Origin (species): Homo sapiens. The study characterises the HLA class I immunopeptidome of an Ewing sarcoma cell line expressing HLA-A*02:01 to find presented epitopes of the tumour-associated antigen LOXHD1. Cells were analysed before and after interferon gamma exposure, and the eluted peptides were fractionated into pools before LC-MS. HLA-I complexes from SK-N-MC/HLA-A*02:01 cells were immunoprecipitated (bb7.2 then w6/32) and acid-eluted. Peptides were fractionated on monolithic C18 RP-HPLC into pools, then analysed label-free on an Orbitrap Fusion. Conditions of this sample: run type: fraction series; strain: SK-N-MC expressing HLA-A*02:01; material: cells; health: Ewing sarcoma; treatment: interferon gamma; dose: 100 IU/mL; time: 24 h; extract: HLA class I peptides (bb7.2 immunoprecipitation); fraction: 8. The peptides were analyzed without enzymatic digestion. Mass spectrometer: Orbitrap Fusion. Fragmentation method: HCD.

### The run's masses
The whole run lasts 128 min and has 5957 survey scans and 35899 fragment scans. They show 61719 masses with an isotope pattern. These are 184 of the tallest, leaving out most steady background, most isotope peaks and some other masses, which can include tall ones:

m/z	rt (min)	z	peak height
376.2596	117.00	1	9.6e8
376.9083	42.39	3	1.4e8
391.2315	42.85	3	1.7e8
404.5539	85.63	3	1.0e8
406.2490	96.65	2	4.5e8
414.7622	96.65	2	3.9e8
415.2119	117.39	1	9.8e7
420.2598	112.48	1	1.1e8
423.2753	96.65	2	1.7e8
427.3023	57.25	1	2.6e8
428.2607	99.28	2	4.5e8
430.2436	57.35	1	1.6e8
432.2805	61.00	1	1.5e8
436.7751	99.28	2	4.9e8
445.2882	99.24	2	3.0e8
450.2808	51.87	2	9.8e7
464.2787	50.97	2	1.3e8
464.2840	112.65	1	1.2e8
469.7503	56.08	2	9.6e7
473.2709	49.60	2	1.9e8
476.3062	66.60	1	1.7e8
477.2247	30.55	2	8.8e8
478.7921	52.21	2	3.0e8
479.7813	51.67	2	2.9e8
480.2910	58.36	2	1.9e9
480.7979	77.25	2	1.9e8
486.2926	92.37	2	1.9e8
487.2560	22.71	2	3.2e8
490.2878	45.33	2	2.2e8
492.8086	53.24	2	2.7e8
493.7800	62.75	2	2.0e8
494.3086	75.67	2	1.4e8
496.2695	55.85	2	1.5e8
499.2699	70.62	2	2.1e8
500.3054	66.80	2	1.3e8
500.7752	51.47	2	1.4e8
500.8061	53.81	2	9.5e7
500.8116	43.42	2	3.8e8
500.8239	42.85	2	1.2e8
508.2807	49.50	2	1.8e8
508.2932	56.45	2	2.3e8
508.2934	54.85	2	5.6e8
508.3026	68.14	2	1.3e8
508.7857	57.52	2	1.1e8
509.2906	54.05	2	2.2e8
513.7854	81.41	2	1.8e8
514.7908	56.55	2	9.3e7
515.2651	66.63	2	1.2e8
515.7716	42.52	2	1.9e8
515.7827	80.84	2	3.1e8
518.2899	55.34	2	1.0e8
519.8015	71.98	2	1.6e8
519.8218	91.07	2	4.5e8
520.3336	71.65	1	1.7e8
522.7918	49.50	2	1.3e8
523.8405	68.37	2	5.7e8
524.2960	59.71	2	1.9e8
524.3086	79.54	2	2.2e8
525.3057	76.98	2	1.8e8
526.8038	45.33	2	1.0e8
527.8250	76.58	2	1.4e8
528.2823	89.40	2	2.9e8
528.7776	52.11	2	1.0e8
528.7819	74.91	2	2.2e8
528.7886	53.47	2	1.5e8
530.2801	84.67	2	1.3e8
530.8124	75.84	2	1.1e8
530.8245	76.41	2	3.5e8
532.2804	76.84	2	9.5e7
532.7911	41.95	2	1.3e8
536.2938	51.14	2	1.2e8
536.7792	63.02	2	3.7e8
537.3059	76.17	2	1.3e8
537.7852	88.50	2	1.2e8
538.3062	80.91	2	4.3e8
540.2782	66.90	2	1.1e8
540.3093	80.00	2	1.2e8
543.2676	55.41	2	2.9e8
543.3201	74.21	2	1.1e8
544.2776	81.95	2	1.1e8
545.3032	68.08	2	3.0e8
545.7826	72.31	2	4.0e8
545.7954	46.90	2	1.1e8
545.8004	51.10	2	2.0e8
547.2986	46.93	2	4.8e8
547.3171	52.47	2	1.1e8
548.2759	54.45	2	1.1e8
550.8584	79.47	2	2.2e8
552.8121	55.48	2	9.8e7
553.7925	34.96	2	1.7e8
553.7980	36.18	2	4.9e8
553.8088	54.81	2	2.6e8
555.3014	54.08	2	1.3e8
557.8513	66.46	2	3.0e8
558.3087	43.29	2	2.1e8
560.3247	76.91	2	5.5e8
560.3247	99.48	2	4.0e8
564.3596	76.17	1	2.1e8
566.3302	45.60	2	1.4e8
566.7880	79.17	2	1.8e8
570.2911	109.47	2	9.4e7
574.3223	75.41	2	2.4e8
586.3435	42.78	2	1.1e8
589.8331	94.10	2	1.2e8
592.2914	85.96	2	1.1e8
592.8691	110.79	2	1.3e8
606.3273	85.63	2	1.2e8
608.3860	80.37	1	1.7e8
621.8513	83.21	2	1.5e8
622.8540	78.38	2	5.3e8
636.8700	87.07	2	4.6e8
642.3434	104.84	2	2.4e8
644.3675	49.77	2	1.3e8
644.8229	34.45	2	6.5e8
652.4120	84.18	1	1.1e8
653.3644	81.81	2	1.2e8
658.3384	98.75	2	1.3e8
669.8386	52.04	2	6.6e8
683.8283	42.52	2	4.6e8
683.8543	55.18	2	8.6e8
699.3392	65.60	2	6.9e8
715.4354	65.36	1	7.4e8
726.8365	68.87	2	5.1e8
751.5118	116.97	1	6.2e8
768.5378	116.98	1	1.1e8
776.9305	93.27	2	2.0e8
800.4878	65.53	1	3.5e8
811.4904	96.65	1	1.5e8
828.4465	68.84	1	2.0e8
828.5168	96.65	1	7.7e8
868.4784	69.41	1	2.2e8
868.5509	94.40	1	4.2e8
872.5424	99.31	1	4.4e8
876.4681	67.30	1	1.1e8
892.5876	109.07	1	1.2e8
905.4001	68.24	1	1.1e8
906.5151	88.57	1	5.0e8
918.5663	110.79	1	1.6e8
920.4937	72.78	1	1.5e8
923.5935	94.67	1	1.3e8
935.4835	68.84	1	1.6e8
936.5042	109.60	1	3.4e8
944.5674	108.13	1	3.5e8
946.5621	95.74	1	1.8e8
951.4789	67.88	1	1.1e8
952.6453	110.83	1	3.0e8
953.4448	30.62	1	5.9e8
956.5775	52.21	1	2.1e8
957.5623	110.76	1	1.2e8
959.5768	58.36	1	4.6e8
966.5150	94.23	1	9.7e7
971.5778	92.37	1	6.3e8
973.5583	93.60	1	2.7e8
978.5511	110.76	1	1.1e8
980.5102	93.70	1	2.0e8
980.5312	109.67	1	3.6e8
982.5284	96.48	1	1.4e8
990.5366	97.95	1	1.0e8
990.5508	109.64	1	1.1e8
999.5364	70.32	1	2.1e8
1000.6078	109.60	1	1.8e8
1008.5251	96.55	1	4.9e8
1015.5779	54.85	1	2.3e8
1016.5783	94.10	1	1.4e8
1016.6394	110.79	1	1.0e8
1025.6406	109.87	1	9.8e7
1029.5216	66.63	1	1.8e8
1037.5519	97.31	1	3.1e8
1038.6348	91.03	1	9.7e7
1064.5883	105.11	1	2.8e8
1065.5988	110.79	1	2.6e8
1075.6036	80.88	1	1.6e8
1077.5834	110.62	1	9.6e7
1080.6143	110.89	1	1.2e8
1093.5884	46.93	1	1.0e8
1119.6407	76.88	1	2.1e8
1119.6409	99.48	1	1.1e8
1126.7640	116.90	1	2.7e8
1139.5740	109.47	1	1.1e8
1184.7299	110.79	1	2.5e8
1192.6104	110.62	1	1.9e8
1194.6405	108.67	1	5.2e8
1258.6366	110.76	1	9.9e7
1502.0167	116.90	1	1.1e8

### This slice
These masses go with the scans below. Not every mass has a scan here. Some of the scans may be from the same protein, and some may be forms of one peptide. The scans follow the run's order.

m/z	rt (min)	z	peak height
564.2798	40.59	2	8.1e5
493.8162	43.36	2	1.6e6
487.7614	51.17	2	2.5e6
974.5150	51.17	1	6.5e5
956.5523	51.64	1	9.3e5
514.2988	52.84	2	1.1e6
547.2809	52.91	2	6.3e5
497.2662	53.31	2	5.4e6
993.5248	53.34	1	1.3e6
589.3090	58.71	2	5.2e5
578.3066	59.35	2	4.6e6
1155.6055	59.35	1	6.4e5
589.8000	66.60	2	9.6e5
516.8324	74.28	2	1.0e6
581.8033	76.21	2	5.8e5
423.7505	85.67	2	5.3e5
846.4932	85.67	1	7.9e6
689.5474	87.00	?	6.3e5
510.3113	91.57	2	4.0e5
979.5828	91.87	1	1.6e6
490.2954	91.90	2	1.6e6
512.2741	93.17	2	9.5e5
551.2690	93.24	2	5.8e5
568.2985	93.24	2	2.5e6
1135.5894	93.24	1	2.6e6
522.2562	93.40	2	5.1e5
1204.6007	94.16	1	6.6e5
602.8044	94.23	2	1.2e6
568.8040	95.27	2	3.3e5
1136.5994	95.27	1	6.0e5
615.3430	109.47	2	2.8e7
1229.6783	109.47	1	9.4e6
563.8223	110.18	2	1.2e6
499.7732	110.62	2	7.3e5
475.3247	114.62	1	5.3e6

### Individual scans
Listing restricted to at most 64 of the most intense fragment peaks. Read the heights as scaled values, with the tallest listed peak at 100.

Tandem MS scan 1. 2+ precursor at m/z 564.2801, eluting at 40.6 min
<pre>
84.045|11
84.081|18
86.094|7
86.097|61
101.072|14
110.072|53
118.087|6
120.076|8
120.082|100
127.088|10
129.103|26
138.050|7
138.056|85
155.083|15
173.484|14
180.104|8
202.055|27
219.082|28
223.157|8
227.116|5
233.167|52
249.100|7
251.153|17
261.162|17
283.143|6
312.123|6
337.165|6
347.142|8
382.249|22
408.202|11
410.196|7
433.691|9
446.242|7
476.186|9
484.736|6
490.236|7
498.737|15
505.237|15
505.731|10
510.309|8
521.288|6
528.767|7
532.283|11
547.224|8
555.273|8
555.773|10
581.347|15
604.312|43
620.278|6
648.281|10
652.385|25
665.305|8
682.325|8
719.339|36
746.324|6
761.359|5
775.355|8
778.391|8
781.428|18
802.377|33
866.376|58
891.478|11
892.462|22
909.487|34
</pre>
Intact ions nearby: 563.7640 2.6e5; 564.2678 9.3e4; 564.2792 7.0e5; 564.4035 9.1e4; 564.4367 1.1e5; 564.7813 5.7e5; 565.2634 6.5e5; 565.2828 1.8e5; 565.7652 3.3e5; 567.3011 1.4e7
Likeliest peptide: AM(ox)QEAAQHLL (confidence 99%)
Source protein: tRNA pseudouridine synthase-like 1 (PUSL1, Q8N0Z8)
Ions assigned:
mz,ion
84.05,imm. E-H2O
86.10,imm. L/I
101.07,imm. Q
110.07,imm. H
155.08,b2-CH4SO
219.08,b2
283.14,b3-CH4SO
337.17,AQH internal
347.14,b3
382.25,y3
446.24,y8-H2O++
476.19,b4
498.74,b9++
510.31,y4
528.77,y9++
532.28,precursor-CH4SO++
547.22,b5
555.77,precursor-NH3++
581.35,y5
652.39,y6
682.33,b7-CH4SO
746.32,b7
781.43,y7
891.48,y8-H2O
892.46,y8-NH3
909.49,y8
Another precursor seems to contribute: FLM(ox)DSRNEV (2+, m/z 563.76): y1 118.09, b2 261.16, b3 408.20, y5 604.31, y6 719.34, y7 866.38

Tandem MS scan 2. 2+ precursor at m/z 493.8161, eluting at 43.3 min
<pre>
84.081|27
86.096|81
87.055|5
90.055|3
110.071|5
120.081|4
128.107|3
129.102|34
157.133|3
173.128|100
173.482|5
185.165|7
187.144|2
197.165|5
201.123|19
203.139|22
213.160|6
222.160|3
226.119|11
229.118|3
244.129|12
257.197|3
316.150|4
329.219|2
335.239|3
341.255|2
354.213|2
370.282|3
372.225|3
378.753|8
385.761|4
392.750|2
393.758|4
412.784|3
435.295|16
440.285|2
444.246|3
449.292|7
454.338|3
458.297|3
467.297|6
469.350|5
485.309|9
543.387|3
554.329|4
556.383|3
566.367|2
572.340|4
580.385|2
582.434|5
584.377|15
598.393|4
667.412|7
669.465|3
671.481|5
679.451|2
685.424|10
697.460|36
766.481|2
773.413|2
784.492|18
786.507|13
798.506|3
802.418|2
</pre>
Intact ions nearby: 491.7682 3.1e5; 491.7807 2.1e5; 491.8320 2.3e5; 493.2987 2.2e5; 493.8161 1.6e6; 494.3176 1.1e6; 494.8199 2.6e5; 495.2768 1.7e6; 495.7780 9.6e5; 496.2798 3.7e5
Likeliest peptide: SLDKKLVLA (confidence 99%)
Source protein: A-kinase anchor protein 13 (AKAP13, Q12802)
Ions assigned:
mz,ion
84.08,imm. K-NH3
86.10,imm. L/I
90.06,y1
173.13,a2
185.17,LV-CO internal
201.12,b2
203.14,y2
213.16,LV internal
229.12,LD internal
244.13,DK internal
257.20,KK internal
316.15,b3
341.26,KLV internal
370.28,KKL internal
372.23,DKK internal
392.75,b7++
393.76,y7++
440.29,b8-H2O++
444.25,b4
449.29,b8++
454.34,KLVL internal
469.35,KKLV internal
485.31,LDKK internal
543.39,y5
554.33,b5-H2O
572.34,b5
667.41,b6-H2O
671.48,y6
685.42,b6
766.48,b7-H2O
784.49,b7
786.51,y7

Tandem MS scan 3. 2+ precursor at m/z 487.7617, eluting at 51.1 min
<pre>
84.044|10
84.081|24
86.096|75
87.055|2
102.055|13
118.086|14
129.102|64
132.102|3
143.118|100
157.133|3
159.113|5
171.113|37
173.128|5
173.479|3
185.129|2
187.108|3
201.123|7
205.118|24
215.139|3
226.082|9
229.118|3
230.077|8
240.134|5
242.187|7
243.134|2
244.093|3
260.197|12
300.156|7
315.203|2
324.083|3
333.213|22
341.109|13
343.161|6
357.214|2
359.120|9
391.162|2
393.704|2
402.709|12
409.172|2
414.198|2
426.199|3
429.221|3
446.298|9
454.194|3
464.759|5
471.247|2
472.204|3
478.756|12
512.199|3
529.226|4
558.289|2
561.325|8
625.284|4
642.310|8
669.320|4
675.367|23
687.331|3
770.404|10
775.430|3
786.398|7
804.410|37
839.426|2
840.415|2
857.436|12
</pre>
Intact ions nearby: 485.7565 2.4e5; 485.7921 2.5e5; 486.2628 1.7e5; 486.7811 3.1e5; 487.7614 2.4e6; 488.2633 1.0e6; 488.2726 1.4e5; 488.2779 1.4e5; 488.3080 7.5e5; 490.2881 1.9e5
Likeliest peptide: GLENDLKSV (confidence 99%)
Source protein: Programmed cell death 6-interacting protein (PDCD6IP, Q8WUM4)
Ions assigned:
mz,ion
84.04,imm. E-H2O
84.08,imm. K-NH3
86.10,imm. L/I
87.06,imm. N
102.06,imm. E
118.09,y1
143.12,a2
171.11,b2
187.11,y2-H2O
201.12,DL-CO internal
205.12,y2
215.14,y4-NH3++
226.08,EN-H2O internal
229.12,DL internal
230.08,ND internal
242.19,LK internal
243.13,LE internal
244.09,EN internal
300.16,b3
315.20,y3-H2O
333.21,y3
341.11,END-H2O internal
343.16,NDL internal
357.21,DLK internal
359.12,END internal
393.70,y7-H2O++
402.71,y7++
414.20,b4
429.22,b8++
446.30,y4
472.20,LEND internal
478.76,precursor-H2O++
512.20,b5-NH3
529.23,b5
561.33,y5
625.28,b6-NH3
642.31,b6
675.37,y6
770.40,b7
786.40,y7-H2O
804.41,y7
839.43,b8-H2O
840.42,b8-NH3
857.44,b8

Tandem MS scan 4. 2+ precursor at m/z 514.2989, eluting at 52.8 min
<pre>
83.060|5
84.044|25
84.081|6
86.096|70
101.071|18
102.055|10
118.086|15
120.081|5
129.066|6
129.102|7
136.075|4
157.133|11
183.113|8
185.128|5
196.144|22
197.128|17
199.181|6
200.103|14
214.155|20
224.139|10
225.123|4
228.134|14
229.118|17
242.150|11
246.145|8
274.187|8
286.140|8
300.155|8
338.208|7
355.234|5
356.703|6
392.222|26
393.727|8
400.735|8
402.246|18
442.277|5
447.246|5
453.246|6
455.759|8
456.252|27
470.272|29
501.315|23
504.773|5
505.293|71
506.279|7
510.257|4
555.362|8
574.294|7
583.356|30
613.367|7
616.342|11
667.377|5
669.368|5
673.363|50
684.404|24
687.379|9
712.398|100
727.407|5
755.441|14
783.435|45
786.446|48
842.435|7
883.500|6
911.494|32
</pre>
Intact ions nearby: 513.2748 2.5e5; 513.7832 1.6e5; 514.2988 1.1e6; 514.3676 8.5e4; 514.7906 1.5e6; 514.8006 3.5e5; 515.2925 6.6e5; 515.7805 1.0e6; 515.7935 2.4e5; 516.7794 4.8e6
Likeliest peptide: QLLGDVQRV (confidence 99%)
Source protein: PHD finger protein 20 (PHF20, Q9BVI0)
Ions assigned:
mz,ion
84.04,imm. Q-NH3
86.10,imm. L/I
101.07,a1
118.09,y1
214.16,a2
224.14,b2-H2O
225.12,b2-NH3
228.13,VQ internal
242.15,b2
274.19,y2
286.14,LGD internal
338.21,b3-NH3
355.23,b3
393.73,y7++
402.25,y3
447.25,b8-NH3++
455.76,b8++
501.32,y4
505.29,precursor-H2O++
510.26,b5-NH3
616.34,y5
673.36,y6
786.45,y7

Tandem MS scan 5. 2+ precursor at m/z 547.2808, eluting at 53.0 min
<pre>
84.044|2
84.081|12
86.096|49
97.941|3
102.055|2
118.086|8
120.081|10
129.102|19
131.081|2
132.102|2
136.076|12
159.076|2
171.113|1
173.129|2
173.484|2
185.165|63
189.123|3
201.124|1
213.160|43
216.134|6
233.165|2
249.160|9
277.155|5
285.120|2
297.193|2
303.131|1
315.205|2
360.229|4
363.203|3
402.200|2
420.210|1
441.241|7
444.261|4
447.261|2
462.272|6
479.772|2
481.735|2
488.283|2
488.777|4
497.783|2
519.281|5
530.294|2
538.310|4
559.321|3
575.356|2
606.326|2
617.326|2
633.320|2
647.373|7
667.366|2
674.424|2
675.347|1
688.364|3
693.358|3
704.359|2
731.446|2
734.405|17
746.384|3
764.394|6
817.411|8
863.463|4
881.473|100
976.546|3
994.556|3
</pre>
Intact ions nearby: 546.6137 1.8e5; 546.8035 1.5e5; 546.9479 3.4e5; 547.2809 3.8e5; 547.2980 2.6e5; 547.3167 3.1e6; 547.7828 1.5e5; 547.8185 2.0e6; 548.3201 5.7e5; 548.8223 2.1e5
Likeliest peptide: LYEAEERAL (confidence 30%) or YLEEAAERL (confidence 30%)
The evidence is split between these peptides.
Ions assigned (top candidate):
mz,ion
84.04,imm. E-H2O
86.10,imm. L/I
102.06,imm. E
132.10,y1
136.08,imm. Y
249.16,a2
277.16,b2
481.74,b8++
488.28,y4
617.33,y5
688.36,y6
817.41,y7

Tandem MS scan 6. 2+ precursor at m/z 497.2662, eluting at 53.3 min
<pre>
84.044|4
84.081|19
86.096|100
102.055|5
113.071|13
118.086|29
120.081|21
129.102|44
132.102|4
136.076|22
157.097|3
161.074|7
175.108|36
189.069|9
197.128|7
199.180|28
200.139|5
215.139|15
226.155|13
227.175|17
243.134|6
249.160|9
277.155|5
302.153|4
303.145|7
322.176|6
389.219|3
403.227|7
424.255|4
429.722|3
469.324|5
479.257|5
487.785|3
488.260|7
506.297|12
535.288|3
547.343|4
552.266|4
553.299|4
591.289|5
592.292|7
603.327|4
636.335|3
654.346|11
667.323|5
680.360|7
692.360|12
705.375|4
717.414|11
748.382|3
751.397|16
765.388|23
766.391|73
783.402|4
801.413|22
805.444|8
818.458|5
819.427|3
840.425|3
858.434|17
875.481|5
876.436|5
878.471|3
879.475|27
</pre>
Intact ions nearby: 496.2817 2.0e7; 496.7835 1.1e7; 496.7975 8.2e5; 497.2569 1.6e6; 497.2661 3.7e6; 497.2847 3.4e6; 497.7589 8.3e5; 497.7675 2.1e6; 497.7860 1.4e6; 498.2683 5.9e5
Likeliest peptide: ELAKETFGV (confidence 99%)
Source protein: Eukaryotic translation initiation factor 3 subunit J (EIF3J, O75822)
Ions assigned:
mz,ion
84.04,imm. E-H2O
84.08,imm. K-NH3
86.10,imm. L/I
102.06,a1
118.09,y1
120.08,imm. F
157.10,y2-H2O
175.11,y2
200.14,AK internal
215.14,a2
243.13,b2
277.16,b5-H2O++
322.18,y3
424.26,b4-H2O
429.72,b8-H2O++
488.26,precursor-H2O++
552.27,y5
553.30,b5-H2O
654.35,b6-H2O
680.36,y6
751.40,y7
801.41,b7-H2O
819.43,b7
858.43,b8-H2O

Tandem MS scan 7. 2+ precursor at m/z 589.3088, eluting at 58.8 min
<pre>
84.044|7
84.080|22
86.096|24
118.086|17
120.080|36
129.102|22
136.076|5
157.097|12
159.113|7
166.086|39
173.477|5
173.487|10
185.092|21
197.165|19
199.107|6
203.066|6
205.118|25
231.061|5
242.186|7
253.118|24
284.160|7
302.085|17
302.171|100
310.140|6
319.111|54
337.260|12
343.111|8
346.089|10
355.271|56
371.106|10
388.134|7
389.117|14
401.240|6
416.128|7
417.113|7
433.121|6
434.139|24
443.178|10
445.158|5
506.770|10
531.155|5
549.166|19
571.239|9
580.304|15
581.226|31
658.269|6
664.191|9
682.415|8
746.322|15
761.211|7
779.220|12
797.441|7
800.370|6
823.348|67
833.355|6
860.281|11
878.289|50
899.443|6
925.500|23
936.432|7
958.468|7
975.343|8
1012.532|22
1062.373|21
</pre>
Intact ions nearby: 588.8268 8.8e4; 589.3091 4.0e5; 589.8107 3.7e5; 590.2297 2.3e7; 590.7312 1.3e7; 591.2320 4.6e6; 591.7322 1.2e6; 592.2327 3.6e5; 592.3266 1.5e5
Likeliest peptide: KLLPTEDQSF (confidence 99%)
Source protein: Nesprin-2 (SYNE2, Q8WXH0)
Ions assigned:
mz,ion
84.04,imm. E-H2O
84.08,imm. K-NH3
86.10,imm. L/I
120.08,imm. F
166.09,y1
242.19,b2
253.12,y2
337.26,b3-H2O
355.27,b3
443.18,PTED internal
506.77,b9++
571.24,PTEDQ internal
580.30,precursor-H2O++
658.27,PTEDQS internal
682.42,b6
797.44,b7
823.35,y7
925.50,b8
936.43,y8
1012.53,b9

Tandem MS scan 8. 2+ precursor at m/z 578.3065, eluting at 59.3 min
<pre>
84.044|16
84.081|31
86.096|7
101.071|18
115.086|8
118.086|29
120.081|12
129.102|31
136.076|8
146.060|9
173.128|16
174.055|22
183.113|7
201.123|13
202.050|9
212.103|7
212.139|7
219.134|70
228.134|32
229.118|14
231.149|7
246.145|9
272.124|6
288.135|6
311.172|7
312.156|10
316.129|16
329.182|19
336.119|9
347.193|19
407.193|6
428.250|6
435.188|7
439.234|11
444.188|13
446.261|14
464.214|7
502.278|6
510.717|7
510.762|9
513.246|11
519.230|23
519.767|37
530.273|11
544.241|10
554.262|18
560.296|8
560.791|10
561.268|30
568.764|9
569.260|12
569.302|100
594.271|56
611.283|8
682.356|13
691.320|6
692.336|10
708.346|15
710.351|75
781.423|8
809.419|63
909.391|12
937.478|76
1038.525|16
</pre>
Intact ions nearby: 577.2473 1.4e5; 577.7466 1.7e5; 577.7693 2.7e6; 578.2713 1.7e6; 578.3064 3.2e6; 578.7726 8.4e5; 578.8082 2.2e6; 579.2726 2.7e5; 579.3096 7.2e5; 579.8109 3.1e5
Likeliest peptide: KFYDGVVQTV (confidence 99%)
Source protein: PHD finger protein 20 (PHF20, Q9BVI0)
Ions assigned:
mz,ion
84.04,imm. Q-NH3
84.08,imm. K-NH3
101.07,imm. Q
118.09,y1
120.08,imm. F
136.08,imm. Y
201.12,y2-H2O
219.13,y2
228.13,VQ internal
272.12,DGV internal
329.18,y3-H2O
336.12,YDG internal
347.19,y3
428.25,y4-H2O
435.19,YDGV internal
439.23,b3
446.26,y4
510.76,b9-H2O++
519.77,b9++
554.26,b4
569.30,precursor-H2O++
611.28,b5
682.36,a6
692.34,b6-H2O
710.35,b6
781.42,a7
809.42,b7
937.48,b8
1038.53,b9

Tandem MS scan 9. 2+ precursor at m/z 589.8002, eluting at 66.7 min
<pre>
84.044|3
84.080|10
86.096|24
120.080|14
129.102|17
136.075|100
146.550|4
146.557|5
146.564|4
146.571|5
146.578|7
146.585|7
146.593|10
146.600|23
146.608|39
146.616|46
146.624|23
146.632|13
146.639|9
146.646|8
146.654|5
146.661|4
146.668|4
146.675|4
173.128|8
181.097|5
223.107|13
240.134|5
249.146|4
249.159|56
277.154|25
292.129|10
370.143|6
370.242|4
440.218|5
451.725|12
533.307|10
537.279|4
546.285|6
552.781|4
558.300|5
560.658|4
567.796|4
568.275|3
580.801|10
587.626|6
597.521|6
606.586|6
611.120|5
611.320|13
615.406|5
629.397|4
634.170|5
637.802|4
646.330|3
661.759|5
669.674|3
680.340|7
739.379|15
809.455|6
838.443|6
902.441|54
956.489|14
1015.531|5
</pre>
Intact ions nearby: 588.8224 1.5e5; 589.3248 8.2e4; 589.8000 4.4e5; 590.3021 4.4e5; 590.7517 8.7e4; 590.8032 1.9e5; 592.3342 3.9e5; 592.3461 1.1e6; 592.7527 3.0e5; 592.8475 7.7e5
Likeliest peptide: YLYQKIM(ox)FG (confidence 99%)
Source protein: Pescadillo homolog (PES1, O00541)
Ions assigned:
mz,ion
84.04,imm. Q-NH3
84.08,imm. K-NH3
86.10,imm. L/I
120.08,imm. F
136.08,imm. Y
223.11,y2
249.16,a2
277.15,b2
292.13,YQ internal
370.14,y3
370.24,QKI internal
440.22,b3
451.73,y7++
533.31,LYQK internal
568.28,b4
611.32,y5
739.38,y6
809.46,b6
838.44,y7-CH4SO
902.44,y7
956.49,b7
1015.53,y8

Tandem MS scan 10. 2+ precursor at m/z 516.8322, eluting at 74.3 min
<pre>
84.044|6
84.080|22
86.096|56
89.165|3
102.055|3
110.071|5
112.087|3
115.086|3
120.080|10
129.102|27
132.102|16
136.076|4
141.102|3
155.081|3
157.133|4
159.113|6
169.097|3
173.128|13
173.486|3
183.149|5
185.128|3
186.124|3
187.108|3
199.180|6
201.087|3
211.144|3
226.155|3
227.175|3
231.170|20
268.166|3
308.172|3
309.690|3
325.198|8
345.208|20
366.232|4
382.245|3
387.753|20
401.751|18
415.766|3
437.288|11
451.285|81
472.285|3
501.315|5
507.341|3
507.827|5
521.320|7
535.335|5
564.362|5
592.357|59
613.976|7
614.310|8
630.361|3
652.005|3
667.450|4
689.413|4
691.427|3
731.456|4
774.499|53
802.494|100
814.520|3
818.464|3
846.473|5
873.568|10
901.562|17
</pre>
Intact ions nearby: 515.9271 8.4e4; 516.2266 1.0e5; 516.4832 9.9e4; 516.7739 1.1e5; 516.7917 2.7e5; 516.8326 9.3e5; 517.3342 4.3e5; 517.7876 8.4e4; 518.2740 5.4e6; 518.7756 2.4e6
Likeliest peptide: APRPLGPLVL (confidence 95%)
Source protein: ADP-ribosylation factor-like protein 10 (ARL10, Q8N8L6)
Ions assigned:
mz,ion
86.10,imm. L/I
112.09,imm. R-NH3
132.10,y1
141.10,a2
155.08,GP internal
169.10,b2
183.15,PL-CO internal
211.14,PL internal
231.17,y2
268.17,PLG internal
308.17,b3-NH3
325.20,b3
345.21,b7++
401.75,b8++
451.29,b9++
507.34,a5
507.83,precursor-H2O++
521.32,PRPLG internal
535.34,b5
564.36,a6
592.36,b6
689.41,b7
774.50,a8
802.49,b8
873.57,a9
901.56,b9

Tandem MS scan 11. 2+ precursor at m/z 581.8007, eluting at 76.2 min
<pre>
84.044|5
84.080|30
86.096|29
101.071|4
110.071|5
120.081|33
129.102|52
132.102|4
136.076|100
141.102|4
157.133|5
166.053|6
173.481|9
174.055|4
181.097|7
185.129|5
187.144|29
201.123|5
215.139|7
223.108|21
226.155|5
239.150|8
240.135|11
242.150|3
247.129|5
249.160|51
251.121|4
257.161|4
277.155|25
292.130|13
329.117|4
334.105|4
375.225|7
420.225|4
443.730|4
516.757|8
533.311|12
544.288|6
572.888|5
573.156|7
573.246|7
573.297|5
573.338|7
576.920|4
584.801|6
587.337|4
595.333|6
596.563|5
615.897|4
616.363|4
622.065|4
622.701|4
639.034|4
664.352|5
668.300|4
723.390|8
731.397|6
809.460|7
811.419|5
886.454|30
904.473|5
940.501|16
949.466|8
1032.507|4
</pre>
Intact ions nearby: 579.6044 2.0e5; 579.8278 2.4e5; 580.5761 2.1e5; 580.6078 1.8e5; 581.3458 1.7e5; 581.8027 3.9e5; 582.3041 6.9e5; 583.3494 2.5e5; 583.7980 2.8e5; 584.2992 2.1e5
Relative to scan 9, this peptide measures about 16.00 Da lighter. Recurring here: scan 9's b2, b6 and y2. Moved by the same mass, divided by the ion's charge: scan 9's b7 to 940.50, y5 to 595.33, y6 to 723.39, y7 to 886.45, y7++ to 443.73.
Likeliest peptide: YLYQKIMFG (confidence 99%)
Source protein: Pescadillo homolog (PES1, O00541)
Ions assigned:
mz,ion
84.04,imm. Q-NH3
84.08,imm. K-NH3
86.10,imm. L/I
101.07,imm. Q
120.08,imm. F
136.08,imm. Y
223.11,y2
249.16,a2
257.16,QK internal
277.16,b2
292.13,YQ internal
420.23,YQK internal
443.73,y7++
533.31,LYQK internal
544.29,b8++
573.30,precursor-NH3++
595.33,y5
723.39,y6
809.46,b6
886.45,y7
940.50,b7

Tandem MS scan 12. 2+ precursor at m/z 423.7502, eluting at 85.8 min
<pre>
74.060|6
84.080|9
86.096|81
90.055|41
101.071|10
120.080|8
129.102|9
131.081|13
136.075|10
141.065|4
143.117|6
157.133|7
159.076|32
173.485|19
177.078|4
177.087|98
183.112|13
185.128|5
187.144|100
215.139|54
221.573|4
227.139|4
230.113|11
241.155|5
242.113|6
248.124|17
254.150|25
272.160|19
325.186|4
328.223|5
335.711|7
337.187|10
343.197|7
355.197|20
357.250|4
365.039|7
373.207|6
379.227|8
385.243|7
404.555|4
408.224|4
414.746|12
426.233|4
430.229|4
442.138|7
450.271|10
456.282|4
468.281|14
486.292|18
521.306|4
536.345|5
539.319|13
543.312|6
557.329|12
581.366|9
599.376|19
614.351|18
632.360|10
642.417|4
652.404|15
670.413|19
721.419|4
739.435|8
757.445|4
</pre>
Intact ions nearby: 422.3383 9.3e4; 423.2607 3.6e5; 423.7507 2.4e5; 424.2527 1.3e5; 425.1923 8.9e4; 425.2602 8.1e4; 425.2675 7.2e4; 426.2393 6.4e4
Likeliest peptide: TGLTLLASA (confidence 90%)
Ions assigned:
mz,ion
74.06,a1
86.10,imm. L/I
90.06,y1
131.08,a2
141.07,b2-H2O
157.13,LA-CO internal
159.08,b2
177.09,y2
185.13,LA internal
187.14,LT-CO internal
215.14,LT internal
230.11,y3-H2O
248.12,y3
254.15,b3-H2O
272.16,b3
328.22,LTL internal
343.20,y4-H2O
355.20,b4-H2O
373.21,b4
385.24,GLTL internal
414.75,precursor-H2O++
456.28,y5-H2O
468.28,b5-H2O
486.29,b5
557.33,y6-H2O
581.37,b6-H2O
599.38,b6
642.42,a7
652.40,b7-H2O
670.41,b7
739.44,b8-H2O
757.45,b8

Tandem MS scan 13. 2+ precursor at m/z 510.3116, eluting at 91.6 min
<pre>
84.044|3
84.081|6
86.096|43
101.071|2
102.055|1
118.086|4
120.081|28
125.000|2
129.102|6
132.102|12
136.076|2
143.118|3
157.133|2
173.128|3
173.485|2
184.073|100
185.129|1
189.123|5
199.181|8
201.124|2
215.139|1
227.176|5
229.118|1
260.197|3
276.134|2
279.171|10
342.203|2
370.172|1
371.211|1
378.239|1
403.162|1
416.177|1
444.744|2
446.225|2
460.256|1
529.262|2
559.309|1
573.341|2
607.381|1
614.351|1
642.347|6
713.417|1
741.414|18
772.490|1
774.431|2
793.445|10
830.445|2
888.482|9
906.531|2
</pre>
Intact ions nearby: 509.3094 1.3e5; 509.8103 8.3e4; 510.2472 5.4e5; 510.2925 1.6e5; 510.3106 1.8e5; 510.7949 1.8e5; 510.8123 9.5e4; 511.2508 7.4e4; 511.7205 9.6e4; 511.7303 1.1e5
Likeliest peptide: LLDAFSIKL (confidence 99%)
Source protein: Nesprin-2 (SYNE2, Q8WXH0)
Ions assigned:
mz,ion
84.08,imm. K-NH3
86.10,imm. L/I
120.08,imm. F
132.10,y1
199.18,a2
227.18,b2
260.20,y2
342.20,b3
607.38,y5
793.45,y7
906.53,y8
Another precursor seems to contribute: ALFQIEQGI (2+, m/z 509.78): b2 185.13, y2 189.12, y4 446.23, b4 460.26, y5 559.31, b5 573.34, b7 830.45

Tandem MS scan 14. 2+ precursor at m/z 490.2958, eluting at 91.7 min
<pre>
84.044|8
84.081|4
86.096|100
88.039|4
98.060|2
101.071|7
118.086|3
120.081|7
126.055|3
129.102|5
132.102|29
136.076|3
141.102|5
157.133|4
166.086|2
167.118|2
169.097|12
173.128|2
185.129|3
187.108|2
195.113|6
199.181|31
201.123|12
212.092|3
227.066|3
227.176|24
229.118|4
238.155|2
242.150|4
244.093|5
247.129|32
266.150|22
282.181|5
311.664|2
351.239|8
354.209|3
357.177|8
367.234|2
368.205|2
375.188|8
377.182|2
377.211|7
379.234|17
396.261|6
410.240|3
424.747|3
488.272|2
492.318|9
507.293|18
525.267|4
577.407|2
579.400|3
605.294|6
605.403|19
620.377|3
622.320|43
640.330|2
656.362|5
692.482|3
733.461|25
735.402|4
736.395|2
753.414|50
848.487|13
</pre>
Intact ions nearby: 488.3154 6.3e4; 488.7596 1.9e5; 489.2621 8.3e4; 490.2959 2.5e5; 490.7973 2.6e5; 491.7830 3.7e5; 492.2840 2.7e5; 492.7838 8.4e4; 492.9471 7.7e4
Likeliest peptide: ILPPALQDI (confidence 99%)
Source protein: Nesprin-2 (SYNE2, Q8WXH0)
Ions assigned:
mz,ion
84.04,imm. Q-NH3
86.10,imm. L/I
88.04,imm. D
101.07,imm. Q
132.10,y1
141.10,PA-CO internal
157.13,AL-CO internal
167.12,PP-CO internal
169.10,PA internal
185.13,AL internal
195.11,PP internal
199.18,a2
227.18,b2
229.12,y2-H2O
242.15,LQ internal
244.09,QD internal
247.13,y2
266.15,PPA internal
282.18,PAL internal
357.18,y3-H2O
375.19,y3
379.23,LPPA internal
410.24,PALQ internal
488.27,y4
492.32,b5
507.29,PPALQ internal
525.27,PALQD internal
577.41,a6
605.40,b6
622.32,PPALQD internal
656.36,y6
733.46,b7
735.40,y7-H2O
736.40,y7-NH3
753.41,y7
848.49,b8

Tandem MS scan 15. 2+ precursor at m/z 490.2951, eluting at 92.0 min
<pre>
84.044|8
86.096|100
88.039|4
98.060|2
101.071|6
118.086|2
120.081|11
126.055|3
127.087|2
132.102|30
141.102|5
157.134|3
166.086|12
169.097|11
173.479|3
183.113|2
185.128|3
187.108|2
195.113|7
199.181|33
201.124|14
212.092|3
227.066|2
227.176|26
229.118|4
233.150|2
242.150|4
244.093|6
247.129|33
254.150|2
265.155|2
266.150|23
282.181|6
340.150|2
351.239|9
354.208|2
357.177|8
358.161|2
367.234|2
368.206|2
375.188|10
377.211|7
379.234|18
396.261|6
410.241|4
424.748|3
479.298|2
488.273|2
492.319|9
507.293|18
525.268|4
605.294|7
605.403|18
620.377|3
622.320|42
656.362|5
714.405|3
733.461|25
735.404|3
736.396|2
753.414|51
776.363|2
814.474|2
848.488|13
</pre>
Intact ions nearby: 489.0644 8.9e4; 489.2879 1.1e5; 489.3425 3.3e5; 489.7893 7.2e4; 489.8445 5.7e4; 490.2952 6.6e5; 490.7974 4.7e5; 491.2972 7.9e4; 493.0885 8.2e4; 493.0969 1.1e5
The same precursor as scan 14 and at about the same time. Recurring here: that scan's b7, b8, y1, y2, y3, y4, y6 and y7.
Likeliest peptide: ILPPALQDI (confidence 99%)
Source protein: Nesprin-2 (SYNE2, Q8WXH0)
Ions assigned:
mz,ion
84.04,imm. Q-NH3
86.10,imm. L/I
88.04,imm. D
101.07,imm. Q
132.10,y1
141.10,PA-CO internal
157.13,AL-CO internal
169.10,PA internal
185.13,AL internal
195.11,PP internal
199.18,a2
227.18,b2
229.12,y2-H2O
242.15,LQ internal
244.09,QD internal
247.13,y2
266.15,PPA internal
282.18,PAL internal
357.18,y3-H2O
358.16,y3-NH3
375.19,y3
379.23,LPPA internal
410.24,PALQ internal
488.27,y4
492.32,b5
507.29,PPALQ internal
525.27,PALQD internal
605.40,b6
622.32,PPALQD internal
656.36,y6
733.46,b7
735.40,y7-H2O
736.40,y7-NH3
753.41,y7
848.49,b8

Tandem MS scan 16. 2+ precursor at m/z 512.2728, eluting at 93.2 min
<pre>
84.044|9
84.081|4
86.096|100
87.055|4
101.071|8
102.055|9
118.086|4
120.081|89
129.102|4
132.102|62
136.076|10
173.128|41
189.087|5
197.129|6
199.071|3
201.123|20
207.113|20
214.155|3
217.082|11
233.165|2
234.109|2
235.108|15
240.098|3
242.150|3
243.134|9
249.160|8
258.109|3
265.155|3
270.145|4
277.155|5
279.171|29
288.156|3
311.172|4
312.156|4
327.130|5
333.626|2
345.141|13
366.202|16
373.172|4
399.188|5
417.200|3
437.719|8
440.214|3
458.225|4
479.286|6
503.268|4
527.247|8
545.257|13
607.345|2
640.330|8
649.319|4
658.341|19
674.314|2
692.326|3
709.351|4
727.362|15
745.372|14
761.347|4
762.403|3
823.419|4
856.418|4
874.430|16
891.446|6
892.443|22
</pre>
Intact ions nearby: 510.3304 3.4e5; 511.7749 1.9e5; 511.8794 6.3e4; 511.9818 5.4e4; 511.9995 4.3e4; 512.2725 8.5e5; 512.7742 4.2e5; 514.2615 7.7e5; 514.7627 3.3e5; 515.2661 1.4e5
Likeliest peptide: SLSEQISFL (confidence 99%)
Source protein: Epidermal growth factor-like protein 7 (EGFL7, Q9UHF1)
Ions assigned:
mz,ion
84.04,imm. E-H2O
86.10,imm. L/I
101.07,imm. Q
102.06,imm. E
120.08,imm. F
132.10,y1
173.13,a2
189.09,SE-CO internal
199.07,SE-H2O internal
201.12,b2
207.11,SF-CO internal
214.16,QI-CO internal
217.08,SE internal
235.11,SF internal
240.10,EQ-H2O internal
242.15,QI internal
258.11,EQ internal
270.15,b3-H2O
279.17,y2
288.16,b3
327.13,SEQ-H2O internal
345.14,SEQ internal
366.20,y3
399.19,b4-H2O
417.20,b4
458.23,LSEQ internal
479.29,y4
503.27,precursor-H2O++
527.25,b5-H2O
545.26,b5
607.35,y5
640.33,b6-H2O
658.34,b6
727.36,b7-H2O
745.37,b7
823.42,y7
874.43,b8-H2O
892.44,b8

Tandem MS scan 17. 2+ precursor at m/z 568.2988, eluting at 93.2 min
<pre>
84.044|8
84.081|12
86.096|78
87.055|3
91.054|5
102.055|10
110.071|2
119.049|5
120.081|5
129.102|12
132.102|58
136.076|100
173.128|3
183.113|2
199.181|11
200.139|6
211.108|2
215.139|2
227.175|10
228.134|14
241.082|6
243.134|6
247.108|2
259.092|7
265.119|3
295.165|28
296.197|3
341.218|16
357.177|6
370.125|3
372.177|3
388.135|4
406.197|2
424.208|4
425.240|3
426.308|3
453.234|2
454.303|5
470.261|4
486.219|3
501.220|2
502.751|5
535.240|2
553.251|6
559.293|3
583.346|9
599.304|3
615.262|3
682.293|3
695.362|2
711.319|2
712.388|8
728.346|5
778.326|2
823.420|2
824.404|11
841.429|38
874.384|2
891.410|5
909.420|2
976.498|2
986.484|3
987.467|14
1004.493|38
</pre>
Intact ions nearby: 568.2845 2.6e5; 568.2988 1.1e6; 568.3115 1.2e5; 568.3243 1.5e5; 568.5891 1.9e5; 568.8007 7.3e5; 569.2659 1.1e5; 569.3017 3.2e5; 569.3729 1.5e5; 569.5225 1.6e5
Likeliest peptide: ILNLEEEYL (confidence 99%)
Source protein: Vigilin (HDLBP, Q00341)
Ions assigned:
mz,ion
84.04,imm. E-H2O
86.10,imm. L/I
87.06,imm. N
102.06,imm. E
132.10,y1
136.08,imm. Y
199.18,a2
200.14,LN-CO internal
215.14,LE-CO internal
227.18,b2
228.13,LN internal
241.08,EE-H2O internal
243.13,LE internal
259.09,EE internal
295.17,y2
341.22,b3
357.18,NLE internal
370.13,EEE-H2O internal
372.18,LEE internal
388.14,EEE internal
406.20,y3-H2O
424.21,y3
426.31,a4
454.30,b4
470.26,LNLE internal
486.22,NLEE internal
501.22,LEEE internal
535.24,y4-H2O
553.25,y4
559.29,precursor-H2O++
583.35,b5
682.29,y5
695.36,b6-NH3
712.39,b6
823.42,b7-H2O
824.40,b7-NH3
841.43,b7
891.41,y7-H2O
909.42,y7
976.50,a8
986.48,b8-H2O
987.47,b8-NH3
1004.49,b8

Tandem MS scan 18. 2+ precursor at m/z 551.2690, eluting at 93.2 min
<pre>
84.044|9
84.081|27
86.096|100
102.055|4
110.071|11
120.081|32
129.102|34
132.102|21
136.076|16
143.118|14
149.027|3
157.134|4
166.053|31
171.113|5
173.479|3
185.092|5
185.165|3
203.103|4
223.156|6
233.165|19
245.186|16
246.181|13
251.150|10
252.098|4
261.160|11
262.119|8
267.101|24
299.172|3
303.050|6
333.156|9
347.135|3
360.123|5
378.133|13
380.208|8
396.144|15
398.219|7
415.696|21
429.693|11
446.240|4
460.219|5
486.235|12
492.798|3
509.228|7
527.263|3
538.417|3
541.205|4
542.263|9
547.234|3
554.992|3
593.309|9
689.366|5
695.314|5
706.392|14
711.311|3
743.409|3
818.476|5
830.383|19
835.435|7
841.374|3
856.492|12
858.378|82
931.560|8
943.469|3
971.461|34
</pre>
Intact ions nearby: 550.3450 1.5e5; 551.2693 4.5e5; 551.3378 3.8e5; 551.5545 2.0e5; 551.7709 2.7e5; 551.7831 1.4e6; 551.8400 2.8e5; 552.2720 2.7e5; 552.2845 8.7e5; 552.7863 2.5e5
Likeliest peptide: FLFNAIETM(ox) (confidence 99%)
Source protein: Ribonucleoside-diphosphate reductase subunit M2 B (RRM2B, Q7LG56) (or a close relative)
Ions assigned:
mz,ion
84.04,imm. E-H2O
86.10,imm. L/I
102.06,imm. E
120.08,imm. F
166.05,y1
203.10,y2-CH4SO
233.17,a2
261.16,b2
267.10,y2
299.17,NAI internal
333.16,FNA internal
378.13,y3-H2O
396.14,y3
446.24,LFNA internal
509.23,y4
542.26,precursor-H2O++
593.31,b5
689.37,b6-NH3
706.39,b6
835.44,b7
841.37,y7

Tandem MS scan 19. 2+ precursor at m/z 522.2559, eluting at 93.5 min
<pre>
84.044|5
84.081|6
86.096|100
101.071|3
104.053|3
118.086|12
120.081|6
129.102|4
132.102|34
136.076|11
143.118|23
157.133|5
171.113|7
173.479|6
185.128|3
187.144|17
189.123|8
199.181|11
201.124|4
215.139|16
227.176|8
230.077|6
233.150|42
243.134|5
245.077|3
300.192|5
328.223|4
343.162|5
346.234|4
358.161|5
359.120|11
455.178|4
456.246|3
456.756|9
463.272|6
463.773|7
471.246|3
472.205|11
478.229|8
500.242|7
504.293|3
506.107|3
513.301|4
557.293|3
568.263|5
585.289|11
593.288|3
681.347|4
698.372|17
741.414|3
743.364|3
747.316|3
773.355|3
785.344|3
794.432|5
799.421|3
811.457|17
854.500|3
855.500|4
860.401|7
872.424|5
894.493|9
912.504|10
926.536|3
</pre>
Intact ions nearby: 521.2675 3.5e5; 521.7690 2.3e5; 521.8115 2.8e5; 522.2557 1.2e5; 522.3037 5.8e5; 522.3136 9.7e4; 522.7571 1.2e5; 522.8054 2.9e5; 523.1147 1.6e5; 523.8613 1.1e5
Likeliest peptide: unidentified

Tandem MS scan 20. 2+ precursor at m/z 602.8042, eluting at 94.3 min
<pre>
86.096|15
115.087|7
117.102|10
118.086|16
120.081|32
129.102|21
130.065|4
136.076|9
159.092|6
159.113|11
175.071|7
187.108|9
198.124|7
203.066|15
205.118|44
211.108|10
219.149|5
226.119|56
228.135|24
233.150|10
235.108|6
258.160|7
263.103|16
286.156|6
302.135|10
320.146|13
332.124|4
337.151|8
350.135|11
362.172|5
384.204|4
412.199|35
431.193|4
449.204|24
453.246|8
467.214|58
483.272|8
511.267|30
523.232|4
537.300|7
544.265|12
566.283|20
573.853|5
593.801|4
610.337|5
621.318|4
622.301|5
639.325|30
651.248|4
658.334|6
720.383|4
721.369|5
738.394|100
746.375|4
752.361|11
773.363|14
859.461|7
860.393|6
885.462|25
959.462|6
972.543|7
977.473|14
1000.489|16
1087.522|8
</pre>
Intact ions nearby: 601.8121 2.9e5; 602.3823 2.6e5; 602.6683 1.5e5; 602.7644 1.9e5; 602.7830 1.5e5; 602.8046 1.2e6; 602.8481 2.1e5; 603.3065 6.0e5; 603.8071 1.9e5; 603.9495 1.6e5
Likeliest peptide: VQPQWVFDSV (confidence 99%)
Source protein: Pescadillo homolog (PES1, O00541)
Ions assigned:
mz,ion
118.09,y1
120.08,imm. F
159.09,imm. W
175.07,DS-CO internal
187.11,y2-H2O
198.12,QP-CO internal
203.07,DS internal
205.12,y2
211.11,b2-NH3
226.12,QP internal
228.14,b2
235.11,FD-CO internal
258.16,WV-CO internal
263.10,FD internal
286.16,WV internal
302.14,y3-H2O
320.15,y3
332.12,FDS-H2O internal
350.14,FDS internal
362.17,VFD internal
412.20,PQW internal
449.20,y4-H2O
453.25,b4
467.21,y4
511.27,PQWV internal
566.28,y5
593.80,precursor-H2O++
621.32,b5-H2O
622.30,b5-NH3
639.33,b5
658.33,PQWVF internal
720.38,b6-H2O
721.37,b6-NH3
738.39,b6
752.36,y6
773.36,PQWVFD internal
885.46,b7
959.46,y8-H2O
977.47,y8
1000.49,b8
1087.52,b9

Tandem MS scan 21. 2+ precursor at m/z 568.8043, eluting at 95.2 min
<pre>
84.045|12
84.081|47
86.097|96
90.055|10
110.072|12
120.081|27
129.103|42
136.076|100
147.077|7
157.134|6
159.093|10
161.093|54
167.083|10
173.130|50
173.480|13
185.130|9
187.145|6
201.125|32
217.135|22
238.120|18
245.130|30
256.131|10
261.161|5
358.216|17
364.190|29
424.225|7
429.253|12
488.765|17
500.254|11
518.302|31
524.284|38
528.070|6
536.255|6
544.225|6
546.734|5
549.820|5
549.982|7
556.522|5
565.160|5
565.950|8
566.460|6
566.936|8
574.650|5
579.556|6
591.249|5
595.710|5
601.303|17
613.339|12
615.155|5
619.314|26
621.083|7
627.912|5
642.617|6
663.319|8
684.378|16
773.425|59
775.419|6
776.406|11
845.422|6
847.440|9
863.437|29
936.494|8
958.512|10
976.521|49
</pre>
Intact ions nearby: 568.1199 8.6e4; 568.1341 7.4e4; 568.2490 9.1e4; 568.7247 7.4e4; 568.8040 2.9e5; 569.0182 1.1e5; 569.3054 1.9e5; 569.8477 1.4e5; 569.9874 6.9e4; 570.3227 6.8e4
Likeliest peptide: SLYPSAPFLAA (confidence 99%)
Source protein: Phospholipase ABHD3 (ABHD3, Q8WU67)
Ions assigned:
mz,ion
86.10,imm. L/I
90.06,y1
120.08,imm. F
136.08,imm. Y
157.13,LA-CO internal
161.09,y2
173.13,a2
185.13,LA internal
201.13,b2
217.14,PF-CO internal
238.12,PSA-H2O internal
245.13,PF internal
256.13,PSA internal
261.16,FL internal
358.22,PFL internal
364.19,b3
429.25,APFL internal
500.25,PSAPF internal
518.30,y5
601.30,b6-H2O
613.34,PSAPFL internal
619.31,b6
773.43,y8
845.42,b8-H2O
863.44,b8
936.49,y9
958.51,b9-H2O
976.52,b9

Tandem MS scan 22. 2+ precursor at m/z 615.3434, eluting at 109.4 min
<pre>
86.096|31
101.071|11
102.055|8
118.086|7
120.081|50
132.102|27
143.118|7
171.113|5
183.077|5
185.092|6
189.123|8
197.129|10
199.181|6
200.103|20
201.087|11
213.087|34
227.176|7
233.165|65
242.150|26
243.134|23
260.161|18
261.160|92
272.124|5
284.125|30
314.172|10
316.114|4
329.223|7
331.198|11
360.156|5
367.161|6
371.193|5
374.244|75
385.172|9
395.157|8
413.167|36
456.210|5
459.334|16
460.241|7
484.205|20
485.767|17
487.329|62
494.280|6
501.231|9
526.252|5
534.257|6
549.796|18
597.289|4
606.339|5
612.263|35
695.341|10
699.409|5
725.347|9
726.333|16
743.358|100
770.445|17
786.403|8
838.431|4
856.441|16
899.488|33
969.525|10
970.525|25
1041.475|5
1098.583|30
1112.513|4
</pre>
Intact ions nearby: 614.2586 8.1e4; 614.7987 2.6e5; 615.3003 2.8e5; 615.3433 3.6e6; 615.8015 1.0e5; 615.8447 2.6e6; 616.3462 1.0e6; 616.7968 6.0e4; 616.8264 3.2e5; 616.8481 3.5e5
Likeliest peptide: FLLLPDAEAQL (confidence 99%)
Source protein: Transmembrane protein 128 (TMEM128, Q5BJH2)
Ions assigned:
mz,ion
86.10,imm. L/I
101.07,imm. Q
102.06,imm. E
120.08,imm. F
132.10,y1
183.08,AE-H2O internal
185.09,PD-CO internal
199.18,LL-CO internal
200.10,AQ internal
201.09,AE internal
213.09,PD internal
227.18,LL internal
233.17,a2
243.13,y2-NH3
260.16,y2
261.16,b2
272.12,AEA internal
284.13,PDA internal
314.17,y3-NH3
316.11,DAE internal
331.20,y3
374.24,b3
413.17,PDAE internal
459.33,a4
460.24,y4
484.21,PDAEA internal
487.33,b4
606.34,precursor-H2O++
612.26,PDAEAQ internal
699.41,b6
725.35,y7-H2O
726.33,y7-NH3
743.36,y7
770.45,b7
838.43,y8-H2O
856.44,y8
899.49,b8
969.53,y9
970.53,b9
1098.58,b10
Another precursor seems to contribute: GLAEYPDFFAV (2+, m/z 614.80): y1 118.09, b2 171.11, y2 189.12, b3 242.15, b4 371.19, b5 534.26, y6 695.34

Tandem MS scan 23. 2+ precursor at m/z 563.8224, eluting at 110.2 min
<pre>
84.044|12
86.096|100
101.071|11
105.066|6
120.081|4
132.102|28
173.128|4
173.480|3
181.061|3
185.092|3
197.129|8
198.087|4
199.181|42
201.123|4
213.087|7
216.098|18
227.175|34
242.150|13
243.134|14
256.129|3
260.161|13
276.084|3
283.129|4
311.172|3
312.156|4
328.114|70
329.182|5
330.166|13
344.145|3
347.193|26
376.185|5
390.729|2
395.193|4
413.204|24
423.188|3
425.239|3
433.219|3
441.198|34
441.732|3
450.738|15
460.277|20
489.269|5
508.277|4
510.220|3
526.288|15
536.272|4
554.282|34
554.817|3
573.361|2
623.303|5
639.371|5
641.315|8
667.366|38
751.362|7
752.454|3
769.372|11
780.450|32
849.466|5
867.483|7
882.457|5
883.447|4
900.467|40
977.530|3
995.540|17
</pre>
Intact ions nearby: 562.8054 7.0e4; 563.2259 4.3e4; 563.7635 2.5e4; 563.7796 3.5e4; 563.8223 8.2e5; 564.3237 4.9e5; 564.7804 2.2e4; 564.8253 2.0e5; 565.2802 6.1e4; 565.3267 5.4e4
Likeliest peptide: LLPDDILSQI (confidence 99%)
Source protein: Nesprin-2 (SYNE2, Q8WXH0)
Ions assigned:
mz,ion
84.04,imm. Q-NH3
86.10,imm. L/I
101.07,imm. Q
132.10,y1
173.13,LS-CO internal
185.09,PD-CO internal
198.09,SQ-H2O internal
199.18,a2
201.12,LS internal
213.09,PD internal
216.10,SQ internal
227.18,b2
242.15,y2-H2O
243.13,y2-NH3
260.16,y2
328.11,PDD internal
329.18,y3-H2O
330.17,y3-NH3
344.15,DDI internal
347.19,y3
441.20,LPDD internal
460.28,y4
526.29,a5
536.27,b5-H2O
554.28,b5
554.82,precursor-H2O++
573.36,y5
639.37,a6
641.32,PDDILS internal
667.37,b6
752.45,a7
780.45,b7
849.47,b8-H2O
867.48,b8
882.46,y8-H2O
883.45,y8-NH3
900.47,y8
977.53,b9-H2O
995.54,b9

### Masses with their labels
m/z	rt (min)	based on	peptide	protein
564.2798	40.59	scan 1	AM(ox)QEAAQHLL	PUSL1
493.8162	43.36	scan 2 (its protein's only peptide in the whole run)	SLDKKLVLA	AKAP13 (rests on one peptide)
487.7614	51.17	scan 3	GLENDLKSV	PDCD6IP
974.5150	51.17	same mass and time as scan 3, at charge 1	GLENDLKSV	PDCD6IP
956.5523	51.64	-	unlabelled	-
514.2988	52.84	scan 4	QLLGDVQRV	PHF20
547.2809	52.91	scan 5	LYEAEERAL (only a guess)	-
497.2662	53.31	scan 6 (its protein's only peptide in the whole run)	ELAKETFGV	EIF3J (rests on one peptide)
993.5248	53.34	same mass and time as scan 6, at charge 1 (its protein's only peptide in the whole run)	ELAKETFGV	EIF3J (rests on one peptide)
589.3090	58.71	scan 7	KLLPTEDQSF	SYNE2
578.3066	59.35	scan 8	KFYDGVVQTV	PHF20
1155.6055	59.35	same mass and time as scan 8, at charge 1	KFYDGVVQTV	PHF20
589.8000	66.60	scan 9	YLYQKIM(ox)FG	PES1
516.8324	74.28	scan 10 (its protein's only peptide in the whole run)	APRPLGPLVL	ARL10 (rests on one peptide)
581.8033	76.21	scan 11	YLYQKIMFG	PES1
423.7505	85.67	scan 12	TGLTLLASA	-
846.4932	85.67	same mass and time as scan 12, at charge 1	TGLTLLASA	-
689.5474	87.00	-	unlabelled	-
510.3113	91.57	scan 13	LLDAFSIKL	SYNE2
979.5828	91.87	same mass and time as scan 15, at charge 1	ILPPALQDI	SYNE2
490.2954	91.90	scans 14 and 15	ILPPALQDI	SYNE2
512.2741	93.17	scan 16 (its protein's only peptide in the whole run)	SLSEQISFL	EGFL7 (rests on one peptide)
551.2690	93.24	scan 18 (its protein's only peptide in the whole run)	FLFNAIETM(ox)	RRM2B (or a close relative) (rests on one peptide)
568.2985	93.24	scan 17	ILNLEEEYL	HDLBP
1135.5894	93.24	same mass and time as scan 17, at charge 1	ILNLEEEYL	HDLBP
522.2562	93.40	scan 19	unlabelled	-
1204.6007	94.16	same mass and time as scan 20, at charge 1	VQPQWVFDSV	PES1
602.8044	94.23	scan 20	VQPQWVFDSV	PES1
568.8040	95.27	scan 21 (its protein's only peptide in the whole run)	SLYPSAPFLAA	ABHD3 (rests on one peptide)
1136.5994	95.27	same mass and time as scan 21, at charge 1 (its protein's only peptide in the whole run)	SLYPSAPFLAA	ABHD3 (rests on one peptide)
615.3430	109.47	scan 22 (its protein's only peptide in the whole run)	FLLLPDAEAQL	TMEM128 (rests on one peptide)
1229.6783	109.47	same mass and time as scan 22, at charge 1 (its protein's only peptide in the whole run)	FLLLPDAEAQL	TMEM128 (rests on one peptide)
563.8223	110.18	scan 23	LLPDDILSQI	SYNE2
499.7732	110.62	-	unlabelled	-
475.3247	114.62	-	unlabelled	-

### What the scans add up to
- Scans 4 and 8: 2 peptides of PHD finger protein 20 (PHF20, Q9BVI0). These scans cover residues 119-128 and 744-752 of its 1012 residues.
- Scans 7, 13, 14, 15 and 23: 4 peptides of Nesprin-2 (SYNE2, Q8WXH0). These scans cover residues 1402-1410, 2037-2046, 2756-2765 and 5424-5432 of its 6885 residues.
- Scans 9, 11 and 20: 2 peptides of Pescadillo homolog (PES1, O00541). These scans cover residues 393-402 and 546-554 of its 588 residues.